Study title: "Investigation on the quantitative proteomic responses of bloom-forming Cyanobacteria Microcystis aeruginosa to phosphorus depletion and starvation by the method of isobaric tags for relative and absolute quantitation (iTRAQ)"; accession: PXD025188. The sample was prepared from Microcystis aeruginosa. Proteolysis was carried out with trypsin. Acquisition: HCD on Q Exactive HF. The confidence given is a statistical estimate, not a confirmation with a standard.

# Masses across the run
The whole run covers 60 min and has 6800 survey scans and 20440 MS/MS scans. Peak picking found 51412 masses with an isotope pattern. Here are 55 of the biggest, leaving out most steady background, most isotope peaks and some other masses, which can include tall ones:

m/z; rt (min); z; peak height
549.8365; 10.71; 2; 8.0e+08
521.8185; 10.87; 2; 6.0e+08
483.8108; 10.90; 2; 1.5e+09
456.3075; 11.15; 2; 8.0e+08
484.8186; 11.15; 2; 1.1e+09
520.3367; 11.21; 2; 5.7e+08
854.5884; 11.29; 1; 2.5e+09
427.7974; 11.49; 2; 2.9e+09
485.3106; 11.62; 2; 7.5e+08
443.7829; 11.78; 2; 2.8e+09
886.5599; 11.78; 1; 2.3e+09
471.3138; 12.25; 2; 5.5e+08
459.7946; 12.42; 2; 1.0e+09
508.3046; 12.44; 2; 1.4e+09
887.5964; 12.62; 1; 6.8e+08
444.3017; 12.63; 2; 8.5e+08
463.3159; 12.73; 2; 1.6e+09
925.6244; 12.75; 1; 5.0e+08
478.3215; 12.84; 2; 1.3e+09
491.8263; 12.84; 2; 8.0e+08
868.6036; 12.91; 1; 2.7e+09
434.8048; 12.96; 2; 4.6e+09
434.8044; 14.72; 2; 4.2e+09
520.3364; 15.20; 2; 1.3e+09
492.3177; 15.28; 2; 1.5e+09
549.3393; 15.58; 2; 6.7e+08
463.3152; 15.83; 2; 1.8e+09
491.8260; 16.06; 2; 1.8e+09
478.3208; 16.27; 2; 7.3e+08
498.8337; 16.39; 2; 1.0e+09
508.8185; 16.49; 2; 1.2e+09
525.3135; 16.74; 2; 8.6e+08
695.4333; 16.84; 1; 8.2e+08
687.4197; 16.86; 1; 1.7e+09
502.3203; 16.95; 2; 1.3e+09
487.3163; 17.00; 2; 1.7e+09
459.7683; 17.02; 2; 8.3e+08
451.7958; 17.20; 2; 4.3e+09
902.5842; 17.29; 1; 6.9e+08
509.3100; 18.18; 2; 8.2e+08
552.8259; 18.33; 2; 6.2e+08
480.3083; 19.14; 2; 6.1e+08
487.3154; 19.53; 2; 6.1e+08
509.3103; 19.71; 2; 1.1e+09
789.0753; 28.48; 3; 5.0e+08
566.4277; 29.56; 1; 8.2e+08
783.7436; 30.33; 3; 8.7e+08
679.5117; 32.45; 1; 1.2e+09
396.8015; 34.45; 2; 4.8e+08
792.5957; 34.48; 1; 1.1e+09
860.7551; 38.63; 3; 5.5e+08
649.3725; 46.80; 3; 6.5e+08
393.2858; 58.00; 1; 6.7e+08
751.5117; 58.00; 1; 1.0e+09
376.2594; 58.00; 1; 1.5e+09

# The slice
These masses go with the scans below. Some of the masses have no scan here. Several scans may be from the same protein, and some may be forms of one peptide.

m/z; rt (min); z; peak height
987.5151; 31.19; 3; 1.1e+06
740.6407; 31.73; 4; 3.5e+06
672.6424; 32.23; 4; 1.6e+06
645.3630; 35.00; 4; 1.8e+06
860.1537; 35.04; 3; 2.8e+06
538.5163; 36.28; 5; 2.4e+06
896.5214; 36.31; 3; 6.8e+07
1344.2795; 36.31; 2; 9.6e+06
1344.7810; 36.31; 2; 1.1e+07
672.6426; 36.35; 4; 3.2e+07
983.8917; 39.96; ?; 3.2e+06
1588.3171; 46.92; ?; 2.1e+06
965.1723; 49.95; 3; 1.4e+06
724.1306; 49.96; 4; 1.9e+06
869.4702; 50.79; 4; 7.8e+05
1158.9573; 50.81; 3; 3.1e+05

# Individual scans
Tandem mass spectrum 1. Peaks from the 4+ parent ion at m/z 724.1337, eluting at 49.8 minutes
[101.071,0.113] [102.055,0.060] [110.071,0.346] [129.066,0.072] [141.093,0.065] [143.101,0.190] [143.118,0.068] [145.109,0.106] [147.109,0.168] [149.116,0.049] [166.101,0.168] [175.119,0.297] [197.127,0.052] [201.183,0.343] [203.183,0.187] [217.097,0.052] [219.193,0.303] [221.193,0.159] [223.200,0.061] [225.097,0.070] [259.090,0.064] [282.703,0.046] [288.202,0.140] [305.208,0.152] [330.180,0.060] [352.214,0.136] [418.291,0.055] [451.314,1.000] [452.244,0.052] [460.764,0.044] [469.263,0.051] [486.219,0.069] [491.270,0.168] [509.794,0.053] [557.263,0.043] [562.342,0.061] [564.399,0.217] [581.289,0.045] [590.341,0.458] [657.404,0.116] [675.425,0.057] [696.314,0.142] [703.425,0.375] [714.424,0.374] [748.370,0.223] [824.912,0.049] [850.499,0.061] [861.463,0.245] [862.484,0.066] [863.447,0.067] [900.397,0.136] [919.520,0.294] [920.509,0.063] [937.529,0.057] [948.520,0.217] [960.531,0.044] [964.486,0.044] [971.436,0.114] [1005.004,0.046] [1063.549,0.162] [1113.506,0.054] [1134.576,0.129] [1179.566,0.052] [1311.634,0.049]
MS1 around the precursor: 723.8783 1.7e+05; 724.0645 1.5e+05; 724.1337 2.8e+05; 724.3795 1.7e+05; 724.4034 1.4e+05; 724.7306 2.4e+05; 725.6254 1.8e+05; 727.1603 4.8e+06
Best match: (itraq8)-M(ox)EDFGAAAVVLHSFFEEQIK(itraq8) picked at isotope +1 (prob. 98%)
Identified fragments:
[101.071,0.113](imm. Q) [102.055,0.060](imm. E) [110.071,0.346](imm. H) [129.066,0.072](unknown) [141.093,0.065](unknown) [143.101,0.190](unknown) [143.118,0.068](unknown) [145.109,0.106](unknown) [147.109,0.168](unknown) [149.116,0.049](unknown) [166.101,0.168](unknown) [175.119,0.297](unknown) [197.127,0.052](unknown) [201.183,0.343](unknown) [203.183,0.187](unknown) [217.097,0.052](unknown) [219.193,0.303](unknown) [221.193,0.159](unknown) [223.200,0.061](unknown) [225.097,0.070](unknown) [259.090,0.064](unknown) [282.703,0.046](y2(2+)) [288.202,0.140](unknown) [305.208,0.152](tag ion) [330.180,0.060](unknown) [352.214,0.136](unknown) [418.291,0.055](unknown) [451.314,1.000](y1) [452.244,0.052](b1) [460.764,0.044](unknown) [469.263,0.051](unknown) [486.219,0.069](unknown) [491.270,0.168](unknown) [509.794,0.053](unknown) [557.263,0.043](unknown) [562.342,0.061](unknown) [564.399,0.217](y2) [581.289,0.045](b2) [590.341,0.458](unknown) [657.404,0.116](unknown) [675.425,0.057](y3-17) [696.314,0.142](b3) [703.425,0.375](unknown) [714.424,0.374](unknown) [748.370,0.223](unknown) [824.912,0.049](b13(2+)) [850.499,0.061](unknown) [861.463,0.245](unknown) [862.484,0.066](unknown) [863.447,0.067](unknown) [900.397,0.136](b5) [919.520,0.294](unknown) [920.509,0.063](unknown) [937.529,0.057](unknown) [948.520,0.217](unknown) [960.531,0.044](unknown) [964.486,0.044](unknown) [971.436,0.114](b6) [1005.004,0.046](unknown) [1063.549,0.162](unknown) [1113.506,0.054](b8) [1134.576,0.129](unknown) [1179.566,0.052](unknown) [1311.634,0.049](b10)

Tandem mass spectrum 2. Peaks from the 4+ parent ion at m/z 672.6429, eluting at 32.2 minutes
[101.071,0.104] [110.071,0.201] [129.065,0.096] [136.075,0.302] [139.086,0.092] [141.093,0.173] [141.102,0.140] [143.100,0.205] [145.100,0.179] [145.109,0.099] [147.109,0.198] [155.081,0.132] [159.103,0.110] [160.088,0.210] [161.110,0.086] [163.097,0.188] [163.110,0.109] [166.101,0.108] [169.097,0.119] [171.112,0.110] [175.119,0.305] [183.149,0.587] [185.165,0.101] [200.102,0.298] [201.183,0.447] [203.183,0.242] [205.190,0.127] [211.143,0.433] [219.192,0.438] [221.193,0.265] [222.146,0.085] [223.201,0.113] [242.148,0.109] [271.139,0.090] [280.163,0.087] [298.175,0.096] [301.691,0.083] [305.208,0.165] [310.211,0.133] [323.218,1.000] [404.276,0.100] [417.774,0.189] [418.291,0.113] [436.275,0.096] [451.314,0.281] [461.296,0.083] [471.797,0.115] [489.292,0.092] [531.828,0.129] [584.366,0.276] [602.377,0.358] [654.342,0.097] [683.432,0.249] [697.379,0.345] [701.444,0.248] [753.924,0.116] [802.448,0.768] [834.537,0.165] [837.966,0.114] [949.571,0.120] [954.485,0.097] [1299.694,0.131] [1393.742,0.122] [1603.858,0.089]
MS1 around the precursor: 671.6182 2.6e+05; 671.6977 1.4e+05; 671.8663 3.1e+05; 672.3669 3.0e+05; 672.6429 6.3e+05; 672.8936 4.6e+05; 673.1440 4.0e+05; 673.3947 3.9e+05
Best match: (itraq8)-SPLVIGAAAPLSEDIDNIK(itraq8)R (prob. 99%)
Identified fragments:
[101.071,0.104](unknown) [110.071,0.201](unknown) [129.065,0.096](unknown) [136.075,0.302](unknown) [139.086,0.092](unknown) [141.093,0.173](unknown) [141.102,0.140](unknown) [143.100,0.205](unknown) [145.100,0.179](unknown) [145.109,0.099](unknown) [147.109,0.198](unknown) [155.081,0.132](unknown) [159.103,0.110](unknown) [160.088,0.210](unknown) [161.110,0.086](unknown) [163.097,0.188](unknown) [163.110,0.109](unknown) [166.101,0.108](unknown) [169.097,0.119](unknown) [171.112,0.110](unknown) [175.119,0.305](y1) [183.149,0.587](unknown) [185.165,0.101](unknown) [200.102,0.298](int GAA) [201.183,0.447](unknown) [203.183,0.242](unknown) [205.190,0.127](unknown) [211.143,0.433](unknown) [219.192,0.438](unknown) [221.193,0.265](unknown) [222.146,0.085](unknown) [223.201,0.113](unknown) [242.148,0.109](int IGA) [271.139,0.090](int GAAA) [280.163,0.087](int PLS-18) [298.175,0.096](int PLS) [301.691,0.083](unknown) [305.208,0.165](unknown) [310.211,0.133](int PLV) [323.218,1.000](unknown) [404.276,0.100](unknown) [417.774,0.189](y4(2+)) [418.291,0.113](unknown) [436.275,0.096](unknown) [451.314,0.281](unknown) [461.296,0.083](a2) [471.797,0.115](unknown) [489.292,0.092](b2) [531.828,0.129](y6(2+)) [584.366,0.276](b3-18) [602.377,0.358](b3) [654.342,0.097](unknown) [683.432,0.249](b4-18) [697.379,0.345](y9(2+)) [701.444,0.248](b4) [753.924,0.116](y10(2+)) [802.448,0.768](y11(2+)) [834.537,0.165](y4) [837.966,0.114](y12(2+)) [949.571,0.120](y5) [954.485,0.097](unknown) [1299.694,0.131](unknown) [1393.742,0.122](y9) [1603.858,0.089](y11)

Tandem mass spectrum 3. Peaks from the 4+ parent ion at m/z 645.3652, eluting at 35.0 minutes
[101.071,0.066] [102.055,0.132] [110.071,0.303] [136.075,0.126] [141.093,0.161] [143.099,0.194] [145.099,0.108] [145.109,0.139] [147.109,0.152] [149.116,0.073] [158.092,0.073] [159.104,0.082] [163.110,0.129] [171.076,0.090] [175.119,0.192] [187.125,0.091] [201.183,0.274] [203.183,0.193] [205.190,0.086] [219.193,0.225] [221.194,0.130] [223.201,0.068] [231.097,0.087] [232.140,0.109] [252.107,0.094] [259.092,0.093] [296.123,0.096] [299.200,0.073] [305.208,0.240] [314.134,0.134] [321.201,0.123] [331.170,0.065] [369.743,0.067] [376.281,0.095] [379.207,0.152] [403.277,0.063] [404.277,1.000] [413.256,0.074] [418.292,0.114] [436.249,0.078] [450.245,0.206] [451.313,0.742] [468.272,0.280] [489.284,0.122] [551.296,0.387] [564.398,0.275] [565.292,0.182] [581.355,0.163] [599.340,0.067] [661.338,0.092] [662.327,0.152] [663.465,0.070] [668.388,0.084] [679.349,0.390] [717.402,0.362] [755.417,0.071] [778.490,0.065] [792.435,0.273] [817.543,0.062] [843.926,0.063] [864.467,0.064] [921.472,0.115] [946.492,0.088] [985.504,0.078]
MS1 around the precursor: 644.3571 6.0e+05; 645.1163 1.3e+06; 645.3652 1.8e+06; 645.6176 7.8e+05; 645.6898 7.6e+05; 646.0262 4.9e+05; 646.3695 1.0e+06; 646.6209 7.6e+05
Best match: (itraq8)-VPTDFAATSGIHNAIDVIK(itraq8) picked at isotope +1 (prob. 80%); (itraq8)-VPTDFAATSGIHN(deam)AIDVIK(itraq8) (prob. 10%)
Identified fragments for the first candidate:
[101.071,0.066](unknown) [102.055,0.132](unknown) [110.071,0.303](imm. H) [136.075,0.126](unknown) [141.093,0.161](unknown) [143.099,0.194](unknown) [145.099,0.108](unknown) [145.109,0.139](unknown) [147.109,0.152](unknown) [149.116,0.073](unknown) [158.092,0.073](unknown) [159.104,0.082](unknown) [163.110,0.129](unknown) [171.076,0.090](unknown) [175.119,0.192](unknown) [187.125,0.091](unknown) [201.183,0.274](unknown) [203.183,0.193](unknown) [205.190,0.086](unknown) [219.193,0.225](unknown) [221.194,0.130](unknown) [223.201,0.068](unknown) [231.097,0.087](unknown) [232.140,0.109](unknown) [252.107,0.094](unknown) [259.092,0.093](unknown) [296.123,0.096](int PTD-18) [299.200,0.073](unknown) [305.208,0.240](tag ion) [314.134,0.134](int PTD) [321.201,0.123](unknown) [331.170,0.065](unknown) [369.743,0.067](unknown) [376.281,0.095](a1) [379.207,0.152](unknown) [403.277,0.063](unknown) [404.277,1.000](b1) [413.256,0.074](unknown) [418.292,0.114](unknown) [436.249,0.078](unknown) [450.245,0.206](unknown) [451.313,0.742](y1) [468.272,0.280](unknown) [489.284,0.122](unknown) [551.296,0.387](unknown) [564.398,0.275](y2) [565.292,0.182](unknown) [581.355,0.163](unknown) [599.340,0.067](unknown) [661.338,0.092](unknown) [662.327,0.152](unknown) [663.465,0.070](y3) [668.388,0.084](unknown) [679.349,0.390](unknown) [717.402,0.362](b4) [755.417,0.071](unknown) [778.490,0.065](y4) [792.435,0.273](unknown) [817.543,0.062](unknown) [843.926,0.063](b14(2+)) [864.467,0.064](b5) [921.472,0.115](unknown) [946.492,0.088](unknown) [985.504,0.078](unknown)

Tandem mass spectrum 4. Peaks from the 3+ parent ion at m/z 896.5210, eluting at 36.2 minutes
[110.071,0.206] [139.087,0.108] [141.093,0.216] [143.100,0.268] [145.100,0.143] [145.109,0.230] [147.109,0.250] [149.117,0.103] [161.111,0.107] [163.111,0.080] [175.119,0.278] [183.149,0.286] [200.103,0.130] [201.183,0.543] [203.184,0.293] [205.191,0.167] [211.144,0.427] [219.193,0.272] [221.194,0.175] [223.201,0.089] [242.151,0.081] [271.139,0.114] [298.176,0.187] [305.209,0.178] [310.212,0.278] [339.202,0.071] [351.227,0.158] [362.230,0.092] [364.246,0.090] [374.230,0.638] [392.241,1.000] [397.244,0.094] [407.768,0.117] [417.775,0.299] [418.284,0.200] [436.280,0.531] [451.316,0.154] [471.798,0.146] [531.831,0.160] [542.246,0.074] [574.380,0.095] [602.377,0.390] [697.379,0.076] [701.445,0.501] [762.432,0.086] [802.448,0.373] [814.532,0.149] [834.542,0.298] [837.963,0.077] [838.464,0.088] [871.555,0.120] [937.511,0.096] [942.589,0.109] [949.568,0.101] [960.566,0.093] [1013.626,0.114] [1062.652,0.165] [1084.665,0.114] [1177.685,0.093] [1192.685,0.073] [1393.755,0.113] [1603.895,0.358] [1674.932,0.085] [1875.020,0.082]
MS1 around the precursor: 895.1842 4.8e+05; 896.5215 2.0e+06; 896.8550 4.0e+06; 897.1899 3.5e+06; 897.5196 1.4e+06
The same neutral mass as scan 2, in a different charge state, but 4 min later. Shared peaks include that scan's y4, y4(2+), y5, y6(2+), y9, y9(2+), y11(2+) and y12(2+).
Best match: (itraq8)-SPLVIGAAAPLSEDIDNIK(itraq8)R (prob. 99%)
Identified fragments:
[110.071,0.206](unknown) [139.087,0.108](unknown) [141.093,0.216](unknown) [143.100,0.268](unknown) [145.100,0.143](unknown) [145.109,0.230](unknown) [147.109,0.250](unknown) [149.117,0.103](unknown) [161.111,0.107](unknown) [163.111,0.080](unknown) [175.119,0.278](y1) [183.149,0.286](int PL-28) [200.103,0.130](int GAA) [201.183,0.543](unknown) [203.184,0.293](unknown) [205.191,0.167](unknown) [211.144,0.427](int PL) [219.193,0.272](unknown) [221.194,0.175](unknown) [223.201,0.089](unknown) [242.151,0.081](int IGA) [271.139,0.114](int GAAA) [298.176,0.187](int PLS) [305.209,0.178](tag ion) [310.212,0.278](int PLV) [339.202,0.071](unknown) [351.227,0.158](unknown) [362.230,0.092](unknown) [364.246,0.090](a1) [374.230,0.638](unknown) [392.241,1.000](b1) [397.244,0.094](unknown) [407.768,0.117](unknown) [417.775,0.299](y4(2+)) [418.284,0.200](unknown) [436.280,0.531](unknown) [451.316,0.154](unknown) [471.798,0.146](unknown) [531.831,0.160](y6(2+)) [542.246,0.074](int PLSED) [574.380,0.095](a3) [602.377,0.390](b3) [697.379,0.076](y9(2+)) [701.445,0.501](b4) [762.432,0.086](unknown) [802.448,0.373](y11(2+)) [814.532,0.149](b5) [834.542,0.298](y4) [837.963,0.077](y12(2+)) [838.464,0.088](y12(2+) M+1) [871.555,0.120](b6) [937.511,0.096](y15(2+)) [942.589,0.109](b7) [949.568,0.101](y5) [960.566,0.093](unknown) [1013.626,0.114](b8) [1062.652,0.165](y6) [1084.665,0.114](b9) [1177.685,0.093](y7) [1192.685,0.073](unknown) [1393.755,0.113](y9) [1603.895,0.358](y11) [1674.932,0.085](y12) [1875.020,0.082](unknown)

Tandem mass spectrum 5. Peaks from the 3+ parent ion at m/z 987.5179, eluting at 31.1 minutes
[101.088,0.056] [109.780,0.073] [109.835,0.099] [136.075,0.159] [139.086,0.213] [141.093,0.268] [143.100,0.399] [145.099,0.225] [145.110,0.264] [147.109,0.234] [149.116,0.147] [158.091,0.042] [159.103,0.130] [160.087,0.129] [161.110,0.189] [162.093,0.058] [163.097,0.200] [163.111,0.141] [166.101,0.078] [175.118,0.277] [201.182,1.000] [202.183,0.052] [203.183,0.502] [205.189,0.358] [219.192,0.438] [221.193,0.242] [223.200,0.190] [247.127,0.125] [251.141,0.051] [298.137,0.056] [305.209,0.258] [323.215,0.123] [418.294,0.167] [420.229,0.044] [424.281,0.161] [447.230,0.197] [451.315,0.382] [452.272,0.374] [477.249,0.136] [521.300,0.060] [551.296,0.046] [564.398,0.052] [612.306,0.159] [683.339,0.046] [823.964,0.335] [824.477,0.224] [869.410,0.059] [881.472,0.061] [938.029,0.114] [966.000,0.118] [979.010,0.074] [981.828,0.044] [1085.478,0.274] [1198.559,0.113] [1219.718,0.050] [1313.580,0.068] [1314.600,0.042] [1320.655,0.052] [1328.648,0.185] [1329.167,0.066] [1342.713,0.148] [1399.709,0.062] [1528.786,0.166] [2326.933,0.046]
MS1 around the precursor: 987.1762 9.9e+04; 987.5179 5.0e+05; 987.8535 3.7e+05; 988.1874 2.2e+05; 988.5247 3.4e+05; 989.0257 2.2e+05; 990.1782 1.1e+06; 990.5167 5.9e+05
Best match: (itraq8)-FC(cam)AGETDIN(deam)NASRPISVEELK(itraq8) picked at isotope +1 (prob. 90%)
Identified fragments:
[101.088,0.056](unknown) [109.780,0.073](unknown) [109.835,0.099](unknown) [136.075,0.159](unknown) [139.086,0.213](unknown) [141.093,0.268](unknown) [143.100,0.399](unknown) [145.099,0.225](unknown) [145.110,0.264](unknown) [147.109,0.234](unknown) [149.116,0.147](unknown) [158.091,0.042](unknown) [159.103,0.130](unknown) [160.087,0.129](unknown) [161.110,0.189](unknown) [162.093,0.058](unknown) [163.097,0.200](unknown) [163.111,0.141](unknown) [166.101,0.078](unknown) [175.118,0.277](unknown) [201.182,1.000](unknown) [202.183,0.052](unknown) [203.183,0.502](unknown) [205.189,0.358](unknown) [219.192,0.438](unknown) [221.193,0.242](unknown) [223.200,0.190](unknown) [247.127,0.125](unknown) [251.141,0.051](unknown) [298.137,0.056](unknown) [305.209,0.258](tag ion) [323.215,0.123](unknown) [418.294,0.167](unknown) [420.229,0.044](unknown) [424.281,0.161](a1) [447.230,0.197](unknown) [451.315,0.382](y1) [452.272,0.374](b1) [477.249,0.136](unknown) [521.300,0.060](unknown) [551.296,0.046](unknown) [564.398,0.052](y2) [612.306,0.159](b2) [683.339,0.046](b3) [823.964,0.335](y12(2+)) [824.477,0.224](unknown) [869.410,0.059](b5) [881.472,0.061](y13(2+)) [938.029,0.114](y14(2+)) [966.000,0.118](unknown) [979.010,0.074](unknown) [981.828,0.044](unknown) [1085.478,0.274](b7) [1198.559,0.113](b8) [1219.718,0.050](unknown) [1313.580,0.068](b9) [1314.600,0.042](unknown) [1320.655,0.052](unknown) [1328.648,0.185](unknown) [1329.167,0.066](unknown) [1342.713,0.148](unknown) [1399.709,0.062](unknown) [1528.786,0.166](unknown) [2326.933,0.046](unknown)

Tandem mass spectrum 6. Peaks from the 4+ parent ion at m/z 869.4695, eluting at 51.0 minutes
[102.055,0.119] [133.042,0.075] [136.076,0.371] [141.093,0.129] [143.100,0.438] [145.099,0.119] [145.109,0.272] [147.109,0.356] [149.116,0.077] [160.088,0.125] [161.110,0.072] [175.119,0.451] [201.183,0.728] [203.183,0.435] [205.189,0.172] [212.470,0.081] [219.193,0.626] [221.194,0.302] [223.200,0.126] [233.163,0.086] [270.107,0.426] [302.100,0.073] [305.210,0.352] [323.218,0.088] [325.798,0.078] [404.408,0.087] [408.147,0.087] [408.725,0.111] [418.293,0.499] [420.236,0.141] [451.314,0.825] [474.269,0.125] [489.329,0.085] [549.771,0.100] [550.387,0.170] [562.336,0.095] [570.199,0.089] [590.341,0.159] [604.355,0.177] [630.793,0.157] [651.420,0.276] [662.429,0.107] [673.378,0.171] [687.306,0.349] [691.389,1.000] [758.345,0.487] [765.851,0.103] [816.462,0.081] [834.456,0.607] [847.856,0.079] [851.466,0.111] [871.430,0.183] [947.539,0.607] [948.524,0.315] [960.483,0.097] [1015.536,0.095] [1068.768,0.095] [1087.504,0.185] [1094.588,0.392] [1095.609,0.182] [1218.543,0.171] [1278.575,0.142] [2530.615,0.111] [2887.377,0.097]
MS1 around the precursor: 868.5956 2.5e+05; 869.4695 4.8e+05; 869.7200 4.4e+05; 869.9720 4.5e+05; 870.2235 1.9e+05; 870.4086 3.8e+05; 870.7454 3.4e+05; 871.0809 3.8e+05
Best match: (itraq8)-LADTELFIEVEK(itraq8)DFTTYGDEVK(itraq8) (prob. 90%)
Identified fragments:
[102.055,0.119](imm. E) [133.042,0.075](unknown) [136.076,0.371](imm. Y) [141.093,0.129](unknown) [143.100,0.438](unknown) [145.099,0.119](unknown) [145.109,0.272](unknown) [147.109,0.356](unknown) [149.116,0.077](unknown) [160.088,0.125](unknown) [161.110,0.072](unknown) [175.119,0.451](unknown) [201.183,0.728](unknown) [203.183,0.435](unknown) [205.189,0.172](unknown) [212.470,0.081](unknown) [219.193,0.626](unknown) [221.194,0.302](unknown) [223.200,0.126](unknown) [233.163,0.086](unknown) [270.107,0.426](unknown) [302.100,0.073](unknown) [305.210,0.352](tag ion) [323.218,0.088](unknown) [325.798,0.078](unknown) [404.408,0.087](unknown) [408.147,0.087](unknown) [408.725,0.111](unknown) [418.293,0.499](b1) [420.236,0.141](unknown) [451.314,0.825](y1) [474.269,0.125](unknown) [489.329,0.085](b2) [549.771,0.100](y7-17(2+)) [550.387,0.170](y2) [562.336,0.095](unknown) [570.199,0.089](unknown) [590.341,0.159](unknown) [604.355,0.177](b3) [630.793,0.157](unknown) [651.420,0.276](unknown) [662.429,0.107](unknown) [673.378,0.171](unknown) [687.306,0.349](unknown) [691.389,1.000](unknown) [758.345,0.487](unknown) [765.851,0.103](unknown) [816.462,0.081](unknown) [834.456,0.607](b5) [847.856,0.079](unknown) [851.466,0.111](y5) [871.430,0.183](unknown) [947.539,0.607](b6) [948.524,0.315](unknown) [960.483,0.097](unknown) [1015.536,0.095](unknown) [1068.768,0.095](unknown) [1087.504,0.185](unknown) [1094.588,0.392](b7) [1095.609,0.182](unknown) [1218.543,0.171](unknown) [1278.575,0.142](unknown) [2530.615,0.111](unknown) [2887.377,0.097](unknown)

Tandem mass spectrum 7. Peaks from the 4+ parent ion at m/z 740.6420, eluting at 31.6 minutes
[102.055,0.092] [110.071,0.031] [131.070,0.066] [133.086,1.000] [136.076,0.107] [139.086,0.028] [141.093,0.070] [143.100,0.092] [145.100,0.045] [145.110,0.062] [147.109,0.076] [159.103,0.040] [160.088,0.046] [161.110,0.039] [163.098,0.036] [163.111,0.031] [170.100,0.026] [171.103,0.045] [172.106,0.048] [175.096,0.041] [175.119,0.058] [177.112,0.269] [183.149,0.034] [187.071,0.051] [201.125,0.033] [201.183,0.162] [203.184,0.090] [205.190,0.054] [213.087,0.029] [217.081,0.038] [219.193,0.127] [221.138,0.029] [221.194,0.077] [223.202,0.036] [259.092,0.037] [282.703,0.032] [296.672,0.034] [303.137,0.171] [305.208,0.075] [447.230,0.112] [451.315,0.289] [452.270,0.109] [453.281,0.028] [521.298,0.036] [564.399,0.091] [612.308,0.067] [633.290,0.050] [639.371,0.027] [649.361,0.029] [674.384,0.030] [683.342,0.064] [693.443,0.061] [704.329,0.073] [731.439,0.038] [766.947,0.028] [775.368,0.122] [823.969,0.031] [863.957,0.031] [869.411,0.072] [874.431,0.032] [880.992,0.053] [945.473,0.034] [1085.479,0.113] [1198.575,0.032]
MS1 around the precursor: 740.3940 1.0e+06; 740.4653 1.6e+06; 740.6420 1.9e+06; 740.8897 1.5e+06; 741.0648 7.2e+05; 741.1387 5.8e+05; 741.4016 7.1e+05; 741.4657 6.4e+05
Best match: (itraq8)-FC(cam)AGETDINNASRPISVEELK(itraq8) picked at isotope +1 (prob. 98%)
Identified fragments:
[102.055,0.092](imm. E) [110.071,0.031](unknown) [131.070,0.066](unknown) [133.086,1.000](unknown) [136.076,0.107](unknown) [139.086,0.028](unknown) [141.093,0.070](unknown) [143.100,0.092](unknown) [145.100,0.045](unknown) [145.110,0.062](unknown) [147.109,0.076](unknown) [159.103,0.040](unknown) [160.088,0.046](unknown) [161.110,0.039](unknown) [163.098,0.036](unknown) [163.111,0.031](unknown) [170.100,0.026](unknown) [171.103,0.045](unknown) [172.106,0.048](unknown) [175.096,0.041](unknown) [175.119,0.058](unknown) [177.112,0.269](unknown) [183.149,0.034](unknown) [187.071,0.051](unknown) [201.125,0.033](unknown) [201.183,0.162](unknown) [203.184,0.090](unknown) [205.190,0.054](unknown) [213.087,0.029](unknown) [217.081,0.038](unknown) [219.193,0.127](unknown) [221.138,0.029](unknown) [221.194,0.077](unknown) [223.202,0.036](unknown) [259.092,0.037](unknown) [282.703,0.032](y2(2+)) [296.672,0.034](unknown) [303.137,0.171](unknown) [305.208,0.075](tag ion) [447.230,0.112](unknown) [451.315,0.289](y1) [452.270,0.109](y5-18(2+)) [453.281,0.028](unknown) [521.298,0.036](unknown) [564.399,0.091](y2) [612.308,0.067](b2) [633.290,0.050](unknown) [639.371,0.027](unknown) [649.361,0.029](unknown) [674.384,0.030](unknown) [683.342,0.064](b3) [693.443,0.061](y3) [704.329,0.073](unknown) [731.439,0.038](y10(2+)) [766.947,0.028](y11(2+)) [775.368,0.122](unknown) [823.969,0.031](y12(2+)) [863.957,0.031](unknown) [869.411,0.072](b5) [874.431,0.032](unknown) [880.992,0.053](y13(2+)) [945.473,0.034](unknown) [1085.479,0.113](b7) [1198.575,0.032](b8)

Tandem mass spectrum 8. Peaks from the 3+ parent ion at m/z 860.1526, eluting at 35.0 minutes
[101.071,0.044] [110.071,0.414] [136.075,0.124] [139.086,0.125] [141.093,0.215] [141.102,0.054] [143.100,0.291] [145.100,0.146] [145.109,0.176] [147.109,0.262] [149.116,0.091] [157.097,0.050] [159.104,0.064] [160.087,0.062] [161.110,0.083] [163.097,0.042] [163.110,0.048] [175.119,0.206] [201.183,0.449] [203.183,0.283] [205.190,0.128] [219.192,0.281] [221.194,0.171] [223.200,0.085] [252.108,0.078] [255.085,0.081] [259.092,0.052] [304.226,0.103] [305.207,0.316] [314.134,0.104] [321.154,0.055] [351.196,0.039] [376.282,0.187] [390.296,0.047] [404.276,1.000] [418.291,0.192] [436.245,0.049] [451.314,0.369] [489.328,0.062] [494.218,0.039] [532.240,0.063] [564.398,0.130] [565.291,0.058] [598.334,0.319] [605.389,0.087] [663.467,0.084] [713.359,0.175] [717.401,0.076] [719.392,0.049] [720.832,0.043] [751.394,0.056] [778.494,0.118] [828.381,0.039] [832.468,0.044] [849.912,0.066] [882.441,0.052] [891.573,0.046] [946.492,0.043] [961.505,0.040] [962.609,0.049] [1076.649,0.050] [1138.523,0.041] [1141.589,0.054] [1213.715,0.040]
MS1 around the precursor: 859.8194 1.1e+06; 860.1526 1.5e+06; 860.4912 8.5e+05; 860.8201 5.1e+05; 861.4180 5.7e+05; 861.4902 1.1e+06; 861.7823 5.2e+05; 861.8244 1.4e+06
Best match: (itraq8)-VPTDFAATSGIHNAIDVIK(itraq8) picked at isotope +1 (prob. 99%)
Identified fragments:
[101.071,0.044](unknown) [110.071,0.414](imm. H) [136.075,0.124](unknown) [139.086,0.125](unknown) [141.093,0.215](unknown) [141.102,0.054](unknown) [143.100,0.291](unknown) [145.100,0.146](unknown) [145.109,0.176](unknown) [147.109,0.262](unknown) [149.116,0.091](unknown) [157.097,0.050](unknown) [159.104,0.064](unknown) [160.087,0.062](unknown) [161.110,0.083](unknown) [163.097,0.042](unknown) [163.110,0.048](unknown) [175.119,0.206](unknown) [201.183,0.449](unknown) [203.183,0.283](unknown) [205.190,0.128](unknown) [219.192,0.281](unknown) [221.194,0.171](unknown) [223.200,0.085](unknown) [252.108,0.078](unknown) [255.085,0.081](unknown) [259.092,0.052](unknown) [304.226,0.103](unknown) [305.207,0.316](tag ion) [314.134,0.104](int PTD) [321.154,0.055](unknown) [351.196,0.039](unknown) [376.282,0.187](a1) [390.296,0.047](unknown) [404.276,1.000](b1) [418.291,0.192](unknown) [436.245,0.049](unknown) [451.314,0.369](y1) [489.328,0.062](unknown) [494.218,0.039](unknown) [532.240,0.063](unknown) [564.398,0.130](y2) [565.291,0.058](unknown) [598.334,0.319](unknown) [605.389,0.087](unknown) [663.467,0.084](y3) [713.359,0.175](unknown) [717.401,0.076](b4) [719.392,0.049](unknown) [720.832,0.043](unknown) [751.394,0.056](b12(2+)) [778.494,0.118](y4) [828.381,0.039](unknown) [832.468,0.044](unknown) [849.912,0.066](unknown) [882.441,0.052](unknown) [891.573,0.046](y5) [946.492,0.043](unknown) [961.505,0.040](unknown) [962.609,0.049](y6) [1076.649,0.050](y7) [1138.523,0.041](unknown) [1141.589,0.054](unknown) [1213.715,0.040](y8)

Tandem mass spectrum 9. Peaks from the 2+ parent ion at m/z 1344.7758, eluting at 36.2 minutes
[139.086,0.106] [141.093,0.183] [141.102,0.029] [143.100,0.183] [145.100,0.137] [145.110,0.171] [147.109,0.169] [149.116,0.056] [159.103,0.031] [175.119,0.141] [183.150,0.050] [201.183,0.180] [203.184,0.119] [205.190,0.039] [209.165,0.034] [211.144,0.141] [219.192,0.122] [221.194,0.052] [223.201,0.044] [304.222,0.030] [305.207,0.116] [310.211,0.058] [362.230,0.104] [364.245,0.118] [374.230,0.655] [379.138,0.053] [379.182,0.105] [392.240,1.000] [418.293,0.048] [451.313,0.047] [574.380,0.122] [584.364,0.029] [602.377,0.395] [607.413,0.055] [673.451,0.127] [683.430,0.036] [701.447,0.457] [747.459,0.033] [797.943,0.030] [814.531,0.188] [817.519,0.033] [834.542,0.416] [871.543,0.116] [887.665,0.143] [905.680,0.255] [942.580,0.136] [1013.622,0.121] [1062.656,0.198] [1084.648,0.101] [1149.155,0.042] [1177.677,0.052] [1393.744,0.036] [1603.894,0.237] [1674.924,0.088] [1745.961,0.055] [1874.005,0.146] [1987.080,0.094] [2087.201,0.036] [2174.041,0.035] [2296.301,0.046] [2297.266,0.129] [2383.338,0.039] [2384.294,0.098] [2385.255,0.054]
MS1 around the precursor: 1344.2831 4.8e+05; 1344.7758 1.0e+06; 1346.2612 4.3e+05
Best match: (itraq8)-SPLVIGAAAPLSEDIDNIK(itraq8)R picked at isotope +1 (prob. 99%)
Identified fragments:
[139.086,0.106](unknown) [141.093,0.183](unknown) [141.102,0.029](unknown) [143.100,0.183](unknown) [145.100,0.137](unknown) [145.110,0.171](unknown) [147.109,0.169](unknown) [149.116,0.056](unknown) [159.103,0.031](unknown) [175.119,0.141](y1) [183.150,0.050](int PL-28) [201.183,0.180](unknown) [203.184,0.119](unknown) [205.190,0.039](unknown) [209.165,0.034](unknown) [211.144,0.141](int PL) [219.192,0.122](unknown) [221.194,0.052](unknown) [223.201,0.044](unknown) [304.222,0.030](unknown) [305.207,0.116](unknown) [310.211,0.058](int PLV) [362.230,0.104](unknown) [364.245,0.118](a1) [374.230,0.655](unknown) [379.138,0.053](unknown) [379.182,0.105](unknown) [392.240,1.000](b1) [418.293,0.048](unknown) [451.313,0.047](unknown) [574.380,0.122](a3) [584.364,0.029](b3-18) [602.377,0.395](b3) [607.413,0.055](y2) [673.451,0.127](a4) [683.430,0.036](b4-18) [701.447,0.457](b4) [747.459,0.033](unknown) [797.943,0.030](unknown) [814.531,0.188](b5) [817.519,0.033](y4-17) [834.542,0.416](y4) [871.543,0.116](b6) [887.665,0.143](unknown) [905.680,0.255](unknown) [942.580,0.136](b7) [1013.622,0.121](b8) [1062.656,0.198](y6) [1084.648,0.101](b9) [1149.155,0.042](unknown) [1177.677,0.052](y7) [1393.744,0.036](y9) [1603.894,0.237](y11) [1674.924,0.088](y12) [1745.961,0.055](y13) [1874.005,0.146](y15) [1987.080,0.094](y16) [2087.201,0.036](unknown) [2174.041,0.035](unknown) [2296.301,0.046](y19) [2297.266,0.129](unknown) [2383.338,0.039](unknown) [2384.294,0.098](unknown) [2385.255,0.054](unknown)

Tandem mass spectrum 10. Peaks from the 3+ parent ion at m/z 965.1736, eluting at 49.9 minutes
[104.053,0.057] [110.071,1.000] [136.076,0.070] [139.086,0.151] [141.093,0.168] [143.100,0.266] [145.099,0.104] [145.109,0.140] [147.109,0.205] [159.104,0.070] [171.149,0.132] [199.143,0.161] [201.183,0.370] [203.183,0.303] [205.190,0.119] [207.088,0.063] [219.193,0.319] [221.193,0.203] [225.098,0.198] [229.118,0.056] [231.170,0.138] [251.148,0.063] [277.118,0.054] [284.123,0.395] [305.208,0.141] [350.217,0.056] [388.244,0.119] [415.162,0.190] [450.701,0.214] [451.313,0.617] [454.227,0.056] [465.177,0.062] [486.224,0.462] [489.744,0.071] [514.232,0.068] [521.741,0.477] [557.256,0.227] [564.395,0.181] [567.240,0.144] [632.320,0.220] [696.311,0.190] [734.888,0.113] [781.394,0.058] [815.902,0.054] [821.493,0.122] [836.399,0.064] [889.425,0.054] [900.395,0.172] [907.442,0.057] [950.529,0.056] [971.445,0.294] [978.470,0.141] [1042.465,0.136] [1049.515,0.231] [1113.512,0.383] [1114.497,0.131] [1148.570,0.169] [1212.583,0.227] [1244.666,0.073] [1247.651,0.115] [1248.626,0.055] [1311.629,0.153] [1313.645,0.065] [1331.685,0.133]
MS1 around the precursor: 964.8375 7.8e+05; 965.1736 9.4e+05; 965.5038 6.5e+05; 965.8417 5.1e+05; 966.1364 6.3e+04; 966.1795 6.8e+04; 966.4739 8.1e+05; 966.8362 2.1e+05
Best match: (itraq8)-M(ox)EDFGAAAVVLHSFFEEQIK(itraq8) picked at isotope +1 (prob. 99%)
Identified fragments:
[104.053,0.057](imm. M) [110.071,1.000](imm. H) [136.076,0.070](unknown) [139.086,0.151](unknown) [141.093,0.168](unknown) [143.100,0.266](unknown) [145.099,0.104](unknown) [145.109,0.140](unknown) [147.109,0.205](unknown) [159.104,0.070](unknown) [171.149,0.132](unknown) [199.143,0.161](unknown) [201.183,0.370](unknown) [203.183,0.303](unknown) [205.190,0.119](unknown) [207.088,0.063](unknown) [219.193,0.319](unknown) [221.193,0.203](unknown) [225.098,0.198](unknown) [229.118,0.056](unknown) [231.170,0.138](unknown) [251.148,0.063](unknown) [277.118,0.054](unknown) [284.123,0.395](unknown) [305.208,0.141](tag ion) [350.217,0.056](int VLH) [388.244,0.119](unknown) [415.162,0.190](unknown) [450.701,0.214](unknown) [451.313,0.617](y1) [454.227,0.056](unknown) [465.177,0.062](unknown) [486.224,0.462](unknown) [489.744,0.071](unknown) [514.232,0.068](unknown) [521.741,0.477](unknown) [557.256,0.227](unknown) [564.395,0.181](y2) [567.240,0.144](unknown) [632.320,0.220](unknown) [696.311,0.190](b3) [734.888,0.113](y9(2+)) [781.394,0.058](b12(2+)) [815.902,0.054](b13-18(2+)) [821.493,0.122](y4) [836.399,0.064](b5-64) [889.425,0.054](b14-18(2+)) [900.395,0.172](b5) [907.442,0.057](unknown) [950.529,0.056](y5) [971.445,0.294](b6) [978.470,0.141](b7-64) [1042.465,0.136](b7) [1049.515,0.231](b8-64) [1113.512,0.383](b8) [1114.497,0.131](unknown) [1148.570,0.169](b9-64) [1212.583,0.227](b9) [1244.666,0.073](y7) [1247.651,0.115](b10-64) [1248.626,0.055](unknown) [1311.629,0.153](b10) [1313.645,0.065](unknown) [1331.685,0.133](y8)

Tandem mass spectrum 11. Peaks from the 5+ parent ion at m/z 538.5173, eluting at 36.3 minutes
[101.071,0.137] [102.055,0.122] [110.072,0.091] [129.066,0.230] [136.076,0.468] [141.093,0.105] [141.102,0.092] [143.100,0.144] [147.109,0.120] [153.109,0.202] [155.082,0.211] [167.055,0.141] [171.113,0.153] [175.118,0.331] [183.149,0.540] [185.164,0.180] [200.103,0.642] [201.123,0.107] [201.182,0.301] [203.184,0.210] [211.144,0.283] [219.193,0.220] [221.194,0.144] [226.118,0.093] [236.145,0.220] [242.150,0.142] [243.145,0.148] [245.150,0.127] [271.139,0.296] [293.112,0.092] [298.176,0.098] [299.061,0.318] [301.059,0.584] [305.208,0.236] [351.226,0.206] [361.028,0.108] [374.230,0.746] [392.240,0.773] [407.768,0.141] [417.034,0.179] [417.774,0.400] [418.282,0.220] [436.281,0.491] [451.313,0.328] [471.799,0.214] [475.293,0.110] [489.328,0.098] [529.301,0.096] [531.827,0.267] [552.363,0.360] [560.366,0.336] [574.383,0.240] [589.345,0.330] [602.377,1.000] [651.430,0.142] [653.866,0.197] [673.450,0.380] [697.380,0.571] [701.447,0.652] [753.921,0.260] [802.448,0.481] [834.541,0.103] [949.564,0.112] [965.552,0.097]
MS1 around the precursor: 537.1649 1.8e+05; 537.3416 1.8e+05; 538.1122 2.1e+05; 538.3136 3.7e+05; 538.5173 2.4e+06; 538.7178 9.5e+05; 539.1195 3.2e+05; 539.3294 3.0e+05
Best match: (itraq8)-SPLVIGAAAPLSEDIDNIK(itraq8)R picked at isotope +1 (prob. 99%)
Identified fragments:
[101.071,0.137](unknown) [102.055,0.122](imm. E) [110.072,0.091](unknown) [129.066,0.230](unknown) [136.076,0.468](unknown) [141.093,0.105](unknown) [141.102,0.092](unknown) [143.100,0.144](unknown) [147.109,0.120](unknown) [153.109,0.202](unknown) [155.082,0.211](unknown) [167.055,0.141](unknown) [171.113,0.153](unknown) [175.118,0.331](y1) [183.149,0.540](unknown) [185.164,0.180](unknown) [200.103,0.642](int GAA) [201.123,0.107](unknown) [201.182,0.301](unknown) [203.184,0.210](unknown) [211.144,0.283](unknown) [219.193,0.220](unknown) [221.194,0.144](unknown) [226.118,0.093](unknown) [236.145,0.220](unknown) [242.150,0.142](int IGA) [243.145,0.148](unknown) [245.150,0.127](unknown) [271.139,0.296](int GAAA) [293.112,0.092](unknown) [298.176,0.098](int PLS) [299.061,0.318](unknown) [301.059,0.584](unknown) [305.208,0.236](tag ion) [351.226,0.206](unknown) [361.028,0.108](unknown) [374.230,0.746](unknown) [392.240,0.773](b1) [407.768,0.141](unknown) [417.034,0.179](unknown) [417.774,0.400](y4(2+)) [418.282,0.220](unknown) [436.281,0.491](unknown) [451.313,0.328](unknown) [471.799,0.214](unknown) [475.293,0.110](y5(2+)) [489.328,0.098](unknown) [529.301,0.096](unknown) [531.827,0.267](y6(2+)) [552.363,0.360](unknown) [560.366,0.336](unknown) [574.383,0.240](a3) [589.345,0.330](y7(2+)) [602.377,1.000](b3) [651.430,0.142](unknown) [653.866,0.197](y8(2+)) [673.450,0.380](a4) [697.380,0.571](y9(2+)) [701.447,0.652](b4) [753.921,0.260](y10(2+)) [802.448,0.481](y11(2+)) [834.541,0.103](y4) [949.564,0.112](y5) [965.552,0.097](unknown)

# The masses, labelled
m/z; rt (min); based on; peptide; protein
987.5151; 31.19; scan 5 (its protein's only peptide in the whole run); (itraq8)-FC(cam)AGETDIN(deam)NASRPISVEELK(itraq8) picked at isotope +1; sphX (rests on one peptide)
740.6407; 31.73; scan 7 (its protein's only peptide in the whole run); (itraq8)-FC(cam)AGETDINNASRPISVEELK(itraq8) picked at isotope +1; sphX (rests on one peptide)
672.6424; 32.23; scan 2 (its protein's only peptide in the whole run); (itraq8)-SPLVIGAAAPLSEDIDNIK(itraq8)R; Dihydroorotate dehydrogenase (B0JPR3) (rests on one peptide)
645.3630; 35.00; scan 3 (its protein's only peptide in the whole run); (itraq8)-VPTDFAATSGIHNAIDVIK(itraq8) picked at isotope +1 (uncertain); Dihydroorotate dehydrogenase (B0JPR3) (rests on one peptide)
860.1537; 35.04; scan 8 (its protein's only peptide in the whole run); (itraq8)-VPTDFAATSGIHNAIDVIK(itraq8) picked at isotope +1; Dihydroorotate dehydrogenase (B0JPR3) (rests on one peptide)
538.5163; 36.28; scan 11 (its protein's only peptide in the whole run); (itraq8)-SPLVIGAAAPLSEDIDNIK(itraq8)R picked at isotope +1; Dihydroorotate dehydrogenase (B0JPR3) (rests on one peptide)
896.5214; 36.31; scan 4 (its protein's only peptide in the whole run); (itraq8)-SPLVIGAAAPLSEDIDNIK(itraq8)R; Dihydroorotate dehydrogenase (B0JPR3) (rests on one peptide)
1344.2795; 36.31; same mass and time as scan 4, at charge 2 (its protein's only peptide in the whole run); (itraq8)-SPLVIGAAAPLSEDIDNIK(itraq8)R; Dihydroorotate dehydrogenase (B0JPR3) (rests on one peptide)
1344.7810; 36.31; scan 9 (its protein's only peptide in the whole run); (itraq8)-SPLVIGAAAPLSEDIDNIK(itraq8)R picked at isotope +1; Dihydroorotate dehydrogenase (B0JPR3) (rests on one peptide)
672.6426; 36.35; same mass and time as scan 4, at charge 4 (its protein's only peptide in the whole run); (itraq8)-SPLVIGAAAPLSEDIDNIK(itraq8)R; Dihydroorotate dehydrogenase (B0JPR3) (rests on one peptide)
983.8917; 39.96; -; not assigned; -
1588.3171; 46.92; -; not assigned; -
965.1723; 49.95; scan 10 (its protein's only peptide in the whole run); (itraq8)-M(ox)EDFGAAAVVLHSFFEEQIK(itraq8) picked at isotope +1; Dihydroorotate dehydrogenase (B0JPR3) (rests on one peptide)
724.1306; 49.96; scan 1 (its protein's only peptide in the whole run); (itraq8)-M(ox)EDFGAAAVVLHSFFEEQIK(itraq8) picked at isotope +1; Dihydroorotate dehydrogenase (B0JPR3) (rests on one peptide)
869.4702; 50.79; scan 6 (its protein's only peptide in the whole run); (itraq8)-LADTELFIEVEK(itraq8)DFTTYGDEVK(itraq8); ureC (rests on one peptide)
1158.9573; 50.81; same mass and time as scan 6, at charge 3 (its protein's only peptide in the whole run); (itraq8)-LADTELFIEVEK(itraq8)DFTTYGDEVK(itraq8); ureC (rests on one peptide)

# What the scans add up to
- Scans 1, 2, 3, 4, 8, 9, 10 and 11: 3 peptides of Dihydroorotate dehydrogenase (MAE_38150, B0JPR3). These scans cover residues 14-53 and 239-257 of its 341 residues.